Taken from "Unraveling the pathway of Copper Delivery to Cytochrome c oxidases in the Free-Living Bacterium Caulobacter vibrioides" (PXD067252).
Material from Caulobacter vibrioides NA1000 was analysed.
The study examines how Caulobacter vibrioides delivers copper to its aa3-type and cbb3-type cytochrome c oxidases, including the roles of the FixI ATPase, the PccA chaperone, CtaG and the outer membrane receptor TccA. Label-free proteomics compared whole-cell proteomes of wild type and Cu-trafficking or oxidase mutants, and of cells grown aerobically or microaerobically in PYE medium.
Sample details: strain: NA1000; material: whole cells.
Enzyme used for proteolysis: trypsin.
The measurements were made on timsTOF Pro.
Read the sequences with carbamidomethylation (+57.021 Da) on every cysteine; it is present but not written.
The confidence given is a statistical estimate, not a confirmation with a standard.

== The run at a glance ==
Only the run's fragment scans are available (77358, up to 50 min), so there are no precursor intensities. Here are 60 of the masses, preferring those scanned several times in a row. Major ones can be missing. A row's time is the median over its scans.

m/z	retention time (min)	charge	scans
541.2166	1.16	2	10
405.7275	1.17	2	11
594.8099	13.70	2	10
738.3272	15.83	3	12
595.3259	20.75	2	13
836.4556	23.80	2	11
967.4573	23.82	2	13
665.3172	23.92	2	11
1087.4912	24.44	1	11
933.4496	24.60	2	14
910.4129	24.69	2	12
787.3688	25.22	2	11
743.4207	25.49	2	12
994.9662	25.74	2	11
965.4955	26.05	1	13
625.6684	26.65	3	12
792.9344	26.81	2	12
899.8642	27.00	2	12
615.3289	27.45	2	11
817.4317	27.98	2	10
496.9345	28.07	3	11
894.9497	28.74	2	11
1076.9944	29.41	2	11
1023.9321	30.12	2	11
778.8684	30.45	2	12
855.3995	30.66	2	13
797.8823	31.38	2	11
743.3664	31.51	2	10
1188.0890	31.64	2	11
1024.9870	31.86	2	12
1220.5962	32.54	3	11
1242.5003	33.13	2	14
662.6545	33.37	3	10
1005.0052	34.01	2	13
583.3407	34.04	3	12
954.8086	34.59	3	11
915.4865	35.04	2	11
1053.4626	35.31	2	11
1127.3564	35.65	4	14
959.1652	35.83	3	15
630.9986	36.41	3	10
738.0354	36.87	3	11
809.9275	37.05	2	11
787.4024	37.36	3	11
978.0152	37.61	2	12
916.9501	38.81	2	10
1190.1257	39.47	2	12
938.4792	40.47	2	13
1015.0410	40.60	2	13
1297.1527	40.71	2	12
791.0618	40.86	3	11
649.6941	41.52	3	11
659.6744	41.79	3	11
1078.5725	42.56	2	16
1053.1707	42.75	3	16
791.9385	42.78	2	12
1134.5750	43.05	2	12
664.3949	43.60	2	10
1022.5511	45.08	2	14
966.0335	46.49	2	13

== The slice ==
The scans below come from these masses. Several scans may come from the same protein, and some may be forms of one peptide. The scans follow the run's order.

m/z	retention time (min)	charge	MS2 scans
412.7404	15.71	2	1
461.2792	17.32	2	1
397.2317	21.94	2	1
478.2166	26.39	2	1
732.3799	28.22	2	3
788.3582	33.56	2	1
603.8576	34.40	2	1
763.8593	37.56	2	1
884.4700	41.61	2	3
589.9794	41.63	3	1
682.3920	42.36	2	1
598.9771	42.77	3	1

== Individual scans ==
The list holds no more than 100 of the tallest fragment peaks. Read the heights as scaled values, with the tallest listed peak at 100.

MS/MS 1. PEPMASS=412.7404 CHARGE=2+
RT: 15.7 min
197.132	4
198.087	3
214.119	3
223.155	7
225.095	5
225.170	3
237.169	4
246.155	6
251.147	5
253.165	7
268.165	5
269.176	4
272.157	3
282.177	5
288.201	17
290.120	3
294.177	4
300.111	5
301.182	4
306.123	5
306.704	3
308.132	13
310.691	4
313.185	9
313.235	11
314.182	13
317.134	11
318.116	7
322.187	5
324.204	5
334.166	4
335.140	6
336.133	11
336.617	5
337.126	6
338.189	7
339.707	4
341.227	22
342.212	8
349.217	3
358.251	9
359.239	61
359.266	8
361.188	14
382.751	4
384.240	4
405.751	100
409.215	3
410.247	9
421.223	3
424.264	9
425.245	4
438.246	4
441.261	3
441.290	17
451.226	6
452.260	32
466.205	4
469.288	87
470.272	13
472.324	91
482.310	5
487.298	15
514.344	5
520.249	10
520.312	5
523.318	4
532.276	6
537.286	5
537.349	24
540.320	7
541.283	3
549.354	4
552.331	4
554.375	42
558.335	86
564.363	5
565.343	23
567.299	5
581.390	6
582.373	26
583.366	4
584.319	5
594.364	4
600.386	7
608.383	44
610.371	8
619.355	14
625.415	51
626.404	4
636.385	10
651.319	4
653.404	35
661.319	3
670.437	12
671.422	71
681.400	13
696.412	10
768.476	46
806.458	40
Fragment matches: [(288.201, "y(2) +IR"), (359.239, "y(3) +A"), (472.324, "y(4) +L"), (696.412, "y(6) +SH"), (341.227, "y(3)-H2O"), (342.212, "y(3)-NH3"), (339.707, "y(6)-H2O^2"), (198.087, "b(2)-H2O"), (335.140, "b(3)-H2O"), (336.133, "b(3)-NH3"), (520.249, "b(5)-NH3")]
Peptide call: QSHLAIR
Match confidence: 95%
From: Acetyltransferase (CCNA_02731, A0A0H3CCY3)

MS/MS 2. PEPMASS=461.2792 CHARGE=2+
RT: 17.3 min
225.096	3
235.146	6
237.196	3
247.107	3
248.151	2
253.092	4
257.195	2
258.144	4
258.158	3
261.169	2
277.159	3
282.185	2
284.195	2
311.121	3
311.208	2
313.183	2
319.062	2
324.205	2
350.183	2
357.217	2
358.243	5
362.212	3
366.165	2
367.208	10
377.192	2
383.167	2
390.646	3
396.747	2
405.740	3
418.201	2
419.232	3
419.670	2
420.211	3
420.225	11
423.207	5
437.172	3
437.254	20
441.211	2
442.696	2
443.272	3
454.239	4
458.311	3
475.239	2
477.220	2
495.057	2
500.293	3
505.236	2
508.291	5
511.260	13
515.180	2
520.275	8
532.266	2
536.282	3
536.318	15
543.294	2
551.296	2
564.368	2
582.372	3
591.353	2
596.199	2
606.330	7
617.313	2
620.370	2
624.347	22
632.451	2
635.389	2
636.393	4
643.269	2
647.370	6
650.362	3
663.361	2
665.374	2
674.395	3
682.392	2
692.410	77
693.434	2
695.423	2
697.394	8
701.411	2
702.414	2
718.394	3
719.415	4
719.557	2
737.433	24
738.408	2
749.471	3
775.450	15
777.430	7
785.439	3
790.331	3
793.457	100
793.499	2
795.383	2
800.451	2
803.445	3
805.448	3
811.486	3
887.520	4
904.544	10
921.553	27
Fragment matches: [(437.254, "y(3) +YVR"), (536.318, "y(4) +V"), (635.389, "y(5) +V"), (692.410, "y(6) +G"), (793.457, "y(7) +T"), (420.225, "y(3)-NH3"), (775.450, "y(7)-H2O"), (921.553, "prec"), (258.144, "internal-TGV"), (419.232, "internal-GVVY")]
Peptide call: KTGVVYVR
Match confidence: 99%
From: Dehydrogenase with MaoC-like domain/dehydrogenase with MaoC-like domain (CCNA_03771, A0A0H3CE00)

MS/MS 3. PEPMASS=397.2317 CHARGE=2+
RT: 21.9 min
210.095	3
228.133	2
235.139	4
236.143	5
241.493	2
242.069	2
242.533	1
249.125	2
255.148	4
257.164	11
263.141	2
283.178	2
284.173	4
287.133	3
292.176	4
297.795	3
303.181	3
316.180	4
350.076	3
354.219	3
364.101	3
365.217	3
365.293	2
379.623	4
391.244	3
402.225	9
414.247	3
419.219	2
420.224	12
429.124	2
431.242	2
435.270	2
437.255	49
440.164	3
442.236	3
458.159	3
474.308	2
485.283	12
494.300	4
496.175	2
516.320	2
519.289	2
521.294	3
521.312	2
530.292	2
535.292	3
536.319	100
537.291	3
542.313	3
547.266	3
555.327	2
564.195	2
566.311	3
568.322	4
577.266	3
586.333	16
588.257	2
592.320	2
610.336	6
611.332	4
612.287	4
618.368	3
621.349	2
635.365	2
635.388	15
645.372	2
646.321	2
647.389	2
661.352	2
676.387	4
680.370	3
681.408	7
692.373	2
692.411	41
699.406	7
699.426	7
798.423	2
Against scan 2, the neutral mass is about 128.10 Da lighter. Shared peaks include that scan's y(3), y(4), y(5) and y(6).
Fragment matches: [(437.255, "y(3) +YVR"), (536.319, "y(4) +V"), (635.388, "y(5) +V"), (692.411, "y(6) +G"), (257.164, "y(2)-NH3"), (420.224, "y(3)-NH3"), (519.289, "y(4)-NH3"), (618.368, "y(5)-NH3"), (263.141, "internal-VY")]
Peptide call: TGVVYVR
Match confidence: 98%
From: Dehydrogenase with MaoC-like domain/dehydrogenase with MaoC-like domain (CCNA_03771, A0A0H3CE00)

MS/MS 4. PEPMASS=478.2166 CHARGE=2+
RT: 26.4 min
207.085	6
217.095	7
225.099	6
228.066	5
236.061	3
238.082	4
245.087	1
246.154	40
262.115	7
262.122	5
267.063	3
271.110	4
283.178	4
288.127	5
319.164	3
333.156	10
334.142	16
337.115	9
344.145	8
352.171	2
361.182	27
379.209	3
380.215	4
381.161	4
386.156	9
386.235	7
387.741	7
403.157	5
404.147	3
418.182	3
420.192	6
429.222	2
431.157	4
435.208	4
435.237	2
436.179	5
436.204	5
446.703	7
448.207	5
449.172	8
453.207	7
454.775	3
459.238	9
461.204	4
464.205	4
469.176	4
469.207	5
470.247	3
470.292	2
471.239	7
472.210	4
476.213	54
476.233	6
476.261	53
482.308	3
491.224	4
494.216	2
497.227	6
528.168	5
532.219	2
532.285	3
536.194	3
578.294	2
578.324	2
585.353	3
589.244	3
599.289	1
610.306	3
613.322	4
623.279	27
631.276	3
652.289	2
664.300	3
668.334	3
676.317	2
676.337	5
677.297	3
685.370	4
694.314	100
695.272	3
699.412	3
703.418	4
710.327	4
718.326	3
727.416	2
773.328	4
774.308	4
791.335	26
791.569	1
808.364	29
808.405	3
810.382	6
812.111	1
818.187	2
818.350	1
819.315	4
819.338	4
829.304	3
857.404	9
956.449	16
Fragment matches: [(246.154, "y(2) +AR"), (361.182, "y(3) +D"), (476.213, "y(4) +D"), (623.279, "y(5) +F"), (694.314, "y(6) +A"), (808.364, "y(7) +N"), (262.122, "b(2) +FN"), (333.156, "b(3) +A"), (676.317, "y(6)-H2O"), (677.297, "y(6)-NH3"), (791.335, "y(7)-NH3"), (469.207, "prec-H2O^2"), (334.142, "internal-AFD")]
Peptide call: FNAFDDAR
Match confidence: 99%
From: NADH-quinone oxidoreductase subunit A (nuoA, A0A0H3C814)

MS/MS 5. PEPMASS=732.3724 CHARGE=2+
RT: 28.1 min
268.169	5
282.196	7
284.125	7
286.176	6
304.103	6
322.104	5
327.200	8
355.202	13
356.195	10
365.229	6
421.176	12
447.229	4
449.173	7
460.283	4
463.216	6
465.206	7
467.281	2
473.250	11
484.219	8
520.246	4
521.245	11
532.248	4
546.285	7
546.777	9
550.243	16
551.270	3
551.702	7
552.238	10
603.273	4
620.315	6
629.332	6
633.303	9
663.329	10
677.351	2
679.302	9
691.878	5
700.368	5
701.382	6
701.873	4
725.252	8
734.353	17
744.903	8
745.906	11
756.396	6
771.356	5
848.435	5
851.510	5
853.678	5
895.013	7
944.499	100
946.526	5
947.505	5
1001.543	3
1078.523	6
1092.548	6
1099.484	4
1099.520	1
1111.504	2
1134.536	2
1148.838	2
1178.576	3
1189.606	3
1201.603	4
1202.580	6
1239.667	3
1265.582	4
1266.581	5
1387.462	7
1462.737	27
Fragment matches: [(463.216, "y(3) +QCR"), (550.243, "y(4) +S"), (663.329, "y(5) +L"), (734.353, "y(6) +A"), (944.499, "y(8) +PI"), (1178.576, "y(10) +SM(ox)"), (1265.582, "y(11) +S"), (633.303, "y(11)^2"), (286.176, "b(3) +VVS"), (520.246, "b(5) +SM(ox)"), (1001.543, "b(10)"), (1201.603, "y(11)-CH4SO"), (268.169, "b(3)-H2O"), (355.202, "b(4)-H2O"), (421.176, "internal-VSSM(ox)"), (1266.581, "y(11)+i")]
Peptide call: VVSSM(ox)PIALSQCR
Match confidence: 99%
From: prephenate dehydratase (CCNA_03028, A0A0H3CAK0)

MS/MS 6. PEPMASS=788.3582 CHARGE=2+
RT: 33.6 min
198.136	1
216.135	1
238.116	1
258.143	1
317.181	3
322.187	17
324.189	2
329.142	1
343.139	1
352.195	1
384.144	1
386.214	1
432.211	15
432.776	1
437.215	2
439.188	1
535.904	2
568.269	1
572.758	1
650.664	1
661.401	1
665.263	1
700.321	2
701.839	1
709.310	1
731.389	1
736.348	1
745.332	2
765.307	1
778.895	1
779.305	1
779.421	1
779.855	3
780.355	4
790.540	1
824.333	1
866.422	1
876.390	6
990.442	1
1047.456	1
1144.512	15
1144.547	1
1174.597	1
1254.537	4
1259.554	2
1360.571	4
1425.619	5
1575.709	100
Fragment matches: [(322.187, "y(2) +FR"), (437.215, "y(3) +D"), (876.390, "y(6) +YFE"), (990.442, "y(7) +N"), (1047.456, "y(8) +G"), (1144.512, "y(9) +P"), (572.758, "y(9)^2"), (1259.554, "y(10) +D"), (1360.571, "y(11) +T"), (216.135, "b(2) +SK"), (317.181, "b(3) +T"), (432.211, "b(4) +D"), (700.321, "b(7) +PGN"), (1254.537, "b(11)"), (568.269, "b(6)-H2O"), (779.855, "prec-NH3^2"), (1575.709, "prec"), (780.355, "prec-NH3^2+i")]
Peptide call: SKTDPGNYFEDFR
Match confidence: 99%
From: Dehydrogenase with MaoC-like domain/dehydrogenase with MaoC-like domain (CCNA_03771, A0A0H3CE00)

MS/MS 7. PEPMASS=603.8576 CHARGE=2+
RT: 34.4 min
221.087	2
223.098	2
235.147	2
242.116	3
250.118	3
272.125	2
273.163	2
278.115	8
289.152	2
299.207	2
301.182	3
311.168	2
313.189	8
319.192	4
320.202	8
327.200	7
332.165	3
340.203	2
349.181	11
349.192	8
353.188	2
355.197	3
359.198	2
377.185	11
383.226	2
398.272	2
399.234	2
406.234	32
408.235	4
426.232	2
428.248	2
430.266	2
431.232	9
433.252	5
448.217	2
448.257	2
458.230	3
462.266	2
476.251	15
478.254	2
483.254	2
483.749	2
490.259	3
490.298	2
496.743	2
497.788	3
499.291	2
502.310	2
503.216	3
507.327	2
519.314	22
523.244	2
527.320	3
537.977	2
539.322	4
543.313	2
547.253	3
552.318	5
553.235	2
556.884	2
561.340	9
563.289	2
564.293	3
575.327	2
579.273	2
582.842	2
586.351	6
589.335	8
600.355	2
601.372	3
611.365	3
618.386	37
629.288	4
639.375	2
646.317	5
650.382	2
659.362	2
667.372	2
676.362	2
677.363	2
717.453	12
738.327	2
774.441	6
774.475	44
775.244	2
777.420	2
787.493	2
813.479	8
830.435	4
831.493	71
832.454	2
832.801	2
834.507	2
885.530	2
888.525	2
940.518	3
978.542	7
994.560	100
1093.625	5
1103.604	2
Fragment matches: [(319.192, "y(3) +TAK"), (406.234, "y(4) +S"), (519.314, "y(5) +I"), (618.386, "y(6) +V"), (717.453, "y(7) +V"), (774.475, "y(8) +G"), (831.493, "y(9) +G"), (994.560, "y(10) +Y"), (497.788, "y(10)^2"), (1093.625, "y(11) +V"), (433.252, "b(4)"), (490.259, "b(5) +G"), (589.335, "b(6) +V"), (888.525, "b(9) +VIS"), (301.182, "y(3)-H2O"), (813.479, "y(9)-H2O"), (561.340, "a(6)"), (278.115, "internal-YGG"), (313.189, "internal-GGVV"), (377.185, "internal-VYGG")]
Peptide call: LVYGGVVISTAK
Match confidence: 99%
From: Dehydrogenase with MaoC-like domain/dehydrogenase with MaoC-like domain (CCNA_03771, A0A0H3CE00)

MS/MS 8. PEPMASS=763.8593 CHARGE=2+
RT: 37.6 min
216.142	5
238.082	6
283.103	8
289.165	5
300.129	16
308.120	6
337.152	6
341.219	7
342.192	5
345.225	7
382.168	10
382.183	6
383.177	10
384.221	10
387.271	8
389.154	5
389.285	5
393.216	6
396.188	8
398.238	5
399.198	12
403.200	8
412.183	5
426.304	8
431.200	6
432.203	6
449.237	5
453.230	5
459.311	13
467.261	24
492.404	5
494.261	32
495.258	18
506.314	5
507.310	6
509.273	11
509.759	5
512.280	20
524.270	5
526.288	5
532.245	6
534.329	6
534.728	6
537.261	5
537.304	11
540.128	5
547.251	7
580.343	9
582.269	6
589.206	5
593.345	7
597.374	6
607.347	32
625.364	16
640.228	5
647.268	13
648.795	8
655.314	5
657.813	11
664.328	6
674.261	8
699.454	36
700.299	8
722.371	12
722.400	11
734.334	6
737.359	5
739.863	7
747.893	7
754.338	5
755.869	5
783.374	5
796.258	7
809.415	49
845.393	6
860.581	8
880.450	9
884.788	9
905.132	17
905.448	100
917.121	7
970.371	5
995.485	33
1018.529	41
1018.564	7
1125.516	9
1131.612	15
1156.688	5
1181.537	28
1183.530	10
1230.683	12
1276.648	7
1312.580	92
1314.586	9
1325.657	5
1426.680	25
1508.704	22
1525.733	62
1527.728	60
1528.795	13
Fragment matches: [(506.314, "y(4)"), (593.345, "y(5) +S"), (722.371, "y(6) +E"), (809.415, "y(7) +S"), (880.450, "y(8) +A"), (995.485, "y(9) +D"), (1181.537, "y(11) +GE"), (1312.580, "y(12) +M"), (403.200, "b(4)"), (532.245, "b(5) +E"), (647.268, "b(6) +D"), (582.269, "y(11)-H2O^2"), (700.299, "b(7)-H2O")]
Peptide call: TLMGEDASESLFAR
Match confidence: 99%
From: ABC-2 type transport system permease protein (CCNA_00880, A0A0H3C6Q8)

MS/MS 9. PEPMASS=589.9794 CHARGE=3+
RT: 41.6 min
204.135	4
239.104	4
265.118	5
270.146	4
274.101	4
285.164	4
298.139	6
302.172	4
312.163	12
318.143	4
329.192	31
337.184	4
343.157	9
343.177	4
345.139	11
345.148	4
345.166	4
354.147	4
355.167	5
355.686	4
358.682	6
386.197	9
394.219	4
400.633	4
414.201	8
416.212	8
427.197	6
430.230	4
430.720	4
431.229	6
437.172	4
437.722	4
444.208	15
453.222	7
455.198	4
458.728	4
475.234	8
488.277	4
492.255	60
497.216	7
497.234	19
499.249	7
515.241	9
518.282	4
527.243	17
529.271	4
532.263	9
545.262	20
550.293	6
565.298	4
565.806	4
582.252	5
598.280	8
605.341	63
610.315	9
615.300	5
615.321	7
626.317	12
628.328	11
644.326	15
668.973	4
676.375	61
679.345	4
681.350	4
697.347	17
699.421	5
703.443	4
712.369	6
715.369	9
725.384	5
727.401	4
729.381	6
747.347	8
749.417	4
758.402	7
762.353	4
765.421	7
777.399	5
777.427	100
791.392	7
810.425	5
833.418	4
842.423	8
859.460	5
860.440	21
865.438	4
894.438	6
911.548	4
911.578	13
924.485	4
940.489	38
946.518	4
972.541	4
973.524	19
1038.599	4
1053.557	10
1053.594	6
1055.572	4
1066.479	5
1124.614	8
Fragment matches: [(329.192, "y(3) +GPR"), (492.255, "y(4) +Y"), (605.341, "y(5) +L"), (676.375, "y(6) +A"), (777.427, "y(7) +T"), (940.489, "y(8) +Y"), (1053.557, "y(9) +L"), (1124.614, "y(10) +A"), (302.172, "b(3) +TVT"), (430.230, "b(5) +AG"), (545.262, "b(6) +D"), (644.326, "b(7) +V"), (715.369, "b(8) +A"), (312.163, "y(3)-NH3"), (475.234, "y(4)-NH3"), (518.282, "y(9)-H2O^2"), (725.384, "y(14)-NH3^2"), (527.243, "b(6)-H2O"), (626.317, "b(7)-H2O"), (697.347, "b(8)-H2O"), (810.425, "b(9)-H2O"), (265.118, "internal-YT"), (318.143, "internal-YGP"), (345.139, "internal-TAGD"), (431.229, "internal-LYGP")]
Peptide call: TVTAGDVALYTALYGPR
Match confidence: 99%
From: Dehydrogenase with MaoC-like domain/dehydrogenase with MaoC-like domain (CCNA_03771, A0A0H3CE00)

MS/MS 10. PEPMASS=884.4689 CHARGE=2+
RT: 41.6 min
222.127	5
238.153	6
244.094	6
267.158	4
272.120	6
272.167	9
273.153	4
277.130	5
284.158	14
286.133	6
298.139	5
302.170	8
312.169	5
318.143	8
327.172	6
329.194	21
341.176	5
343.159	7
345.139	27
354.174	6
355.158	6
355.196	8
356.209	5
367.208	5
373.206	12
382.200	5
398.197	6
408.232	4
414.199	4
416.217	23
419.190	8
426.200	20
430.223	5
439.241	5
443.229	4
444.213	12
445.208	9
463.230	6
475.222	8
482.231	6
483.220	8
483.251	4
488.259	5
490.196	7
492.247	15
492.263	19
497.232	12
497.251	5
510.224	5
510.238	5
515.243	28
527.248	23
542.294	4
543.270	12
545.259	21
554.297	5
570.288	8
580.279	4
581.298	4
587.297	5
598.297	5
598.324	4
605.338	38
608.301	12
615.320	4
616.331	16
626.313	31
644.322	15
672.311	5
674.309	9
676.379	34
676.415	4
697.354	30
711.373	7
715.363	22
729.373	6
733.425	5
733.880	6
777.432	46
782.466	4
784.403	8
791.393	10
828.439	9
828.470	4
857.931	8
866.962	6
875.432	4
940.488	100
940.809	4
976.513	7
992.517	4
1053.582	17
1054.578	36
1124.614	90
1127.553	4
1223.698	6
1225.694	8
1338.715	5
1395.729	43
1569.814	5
The same neutral mass as scan 9, in a different charge state and at about the same time. Shared peaks include scan 9's b(8), y(3), y(4), y(5), y(6), y(7), y(8) and y(10).
Fragment matches: [(272.167, "y(2) +PR"), (329.194, "y(3) +G"), (492.263, "y(4) +Y"), (605.338, "y(5) +L"), (676.379, "y(6) +A"), (777.432, "y(7) +T"), (940.488, "y(8) +Y"), (1053.582, "y(9) +L"), (1124.614, "y(10) +A"), (1223.698, "y(11) +V"), (1338.715, "y(12) +D"), (1395.729, "y(13) +G"), (733.880, "y(14)^2 +A"), (784.403, "y(15)^2 +T"), (302.170, "b(3) +TVT"), (373.206, "b(4) +A"), (430.223, "b(5) +G"), (545.259, "b(6) +D"), (644.322, "b(7) +V"), (715.363, "b(8) +A"), (828.439, "b(9) +L"), (312.169, "y(3)-NH3"), (475.222, "y(4)-NH3"), (554.297, "y(10)-NH3^2"), (284.158, "b(3)-H2O"), (355.196, "b(4)-H2O"), (527.248, "b(6)-H2O"), (626.313, "b(7)-H2O"), (697.354, "b(8)-H2O"), (616.331, "a(7)"), (244.094, "internal-AGD"), (318.143, "internal-YGP"), (343.159, "internal-AGDV"), (345.139, "internal-TAGD")]
Peptide call: TVTAGDVALYTALYGPR
Match confidence: 99%
From: Dehydrogenase with MaoC-like domain/dehydrogenase with MaoC-like domain (CCNA_03771, A0A0H3CE00)

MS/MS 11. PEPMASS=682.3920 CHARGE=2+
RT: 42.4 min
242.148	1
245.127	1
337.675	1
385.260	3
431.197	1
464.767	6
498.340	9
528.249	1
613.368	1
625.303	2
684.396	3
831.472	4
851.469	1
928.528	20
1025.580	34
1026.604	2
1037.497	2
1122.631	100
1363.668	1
Fragment matches: [(385.260, "y(3) +PLR"), (498.340, "y(4) +L"), (613.368, "y(5) +D"), (831.472, "y(7) +FA"), (928.528, "y(8) +P"), (464.767, "y(8)^2"), (1025.580, "y(9) +P"), (1122.631, "y(10) +P"), (242.148, "b(2) +IQ"), (245.127, "internal-PF"), (528.249, "internal-PPFAD"), (625.303, "internal-PPPFAD")]
Peptide call: IQPPPFADLPLR
Match confidence: 99%
From: ABC-2 type transport system permease protein (CCNA_00880, A0A0H3C6Q8)

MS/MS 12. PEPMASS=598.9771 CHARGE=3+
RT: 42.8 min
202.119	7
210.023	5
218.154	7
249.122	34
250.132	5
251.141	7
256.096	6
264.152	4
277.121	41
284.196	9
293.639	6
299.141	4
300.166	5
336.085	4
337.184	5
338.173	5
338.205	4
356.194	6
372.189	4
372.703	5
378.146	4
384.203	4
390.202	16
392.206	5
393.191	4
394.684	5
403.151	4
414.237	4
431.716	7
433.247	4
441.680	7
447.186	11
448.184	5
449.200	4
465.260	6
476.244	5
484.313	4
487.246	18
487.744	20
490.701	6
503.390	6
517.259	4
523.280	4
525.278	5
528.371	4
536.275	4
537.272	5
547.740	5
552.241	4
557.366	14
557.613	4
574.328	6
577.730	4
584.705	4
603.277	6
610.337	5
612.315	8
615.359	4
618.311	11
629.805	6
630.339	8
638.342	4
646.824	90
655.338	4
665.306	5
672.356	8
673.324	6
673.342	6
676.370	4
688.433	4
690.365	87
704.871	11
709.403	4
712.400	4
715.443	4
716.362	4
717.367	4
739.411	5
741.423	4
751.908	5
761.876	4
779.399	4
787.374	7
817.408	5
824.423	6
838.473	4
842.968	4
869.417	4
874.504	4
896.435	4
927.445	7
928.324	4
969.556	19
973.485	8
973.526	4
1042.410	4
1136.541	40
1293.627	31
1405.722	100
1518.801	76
Fragment matches: [(690.365, "y(5)"), (973.485, "y(8) +PAD"), (487.246, "y(8)^2"), (1136.541, "y(9) +Y"), (618.311, "y(10)^2 +V"), (646.824, "y(11)^2 +G"), (1405.722, "y(12) +L"), (1518.801, "y(13) +I"), (824.423, "y(14)^2 +E"), (277.121, "b(2) +FE"), (390.202, "b(3) +I"), (672.356, "y(5)-H2O"), (673.342, "y(5)-NH3"), (787.374, "y(6)-H2O"), (394.684, "y(6)-NH3^2"), (372.189, "b(3)-H2O"), (249.122, "a(2)"), (284.196, "internal-ILG"), (433.247, "internal-LGVY"), (447.186, "internal-YPAD"), (487.744, "y(8)^2+i")]
Peptide call: FEILGVYPADPFRDR
Match confidence: 99%
From: prephenate dehydratase (CCNA_03028, A0A0H3CAK0)

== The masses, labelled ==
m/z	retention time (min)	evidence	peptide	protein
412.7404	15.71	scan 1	QSHLAIR	Acetyltransferase (A0A0H3CCY3)
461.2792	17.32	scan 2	KTGVVYVR	Dehydrogenase with MaoC-like domain/dehydrogenase with MaoC-like domain (A0A0H3CE00)
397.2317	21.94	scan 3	TGVVYVR	Dehydrogenase with MaoC-like domain/dehydrogenase with MaoC-like domain (A0A0H3CE00)
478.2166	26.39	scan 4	FNAFDDAR	nuoA
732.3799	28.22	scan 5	VVSSM(ox)PIALSQCR	prephenate dehydratase (A0A0H3CAK0)
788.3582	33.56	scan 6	SKTDPGNYFEDFR	Dehydrogenase with MaoC-like domain/dehydrogenase with MaoC-like domain (A0A0H3CE00)
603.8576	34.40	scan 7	LVYGGVVISTAK	Dehydrogenase with MaoC-like domain/dehydrogenase with MaoC-like domain (A0A0H3CE00)
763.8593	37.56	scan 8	TLMGEDASESLFAR	ABC-2 type transport system permease protein (A0A0H3C6Q8)
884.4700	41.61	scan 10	TVTAGDVALYTALYGPR	Dehydrogenase with MaoC-like domain/dehydrogenase with MaoC-like domain (A0A0H3CE00)
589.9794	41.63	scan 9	TVTAGDVALYTALYGPR	Dehydrogenase with MaoC-like domain/dehydrogenase with MaoC-like domain (A0A0H3CE00)
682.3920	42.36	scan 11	IQPPPFADLPLR	ABC-2 type transport system permease protein (A0A0H3C6Q8)
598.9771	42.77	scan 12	FEILGVYPADPFRDR	prephenate dehydratase (A0A0H3CAK0)

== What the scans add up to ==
- Scans 2, 3, 6, 7, 9 and 10: 5 peptides of Dehydrogenase with MaoC-like domain/dehydrogenase with MaoC-like domain (CCNA_03771, A0A0H3CE00). These scans cover residues 2-14, 26-42, 120-127 and 246-257 of its 348 residues.
- Scans 5 and 12: 2 peptides of prephenate dehydratase (CCNA_03028, A0A0H3CAK0). These scans cover residues 102-114 and 267-281 of its 283 residues.
- Scans 8 and 11: 2 peptides of ABC-2 type transport system permease protein (CCNA_00880, A0A0H3C6Q8). These scans cover residues 207-220 and 230-241 of its 519 residues.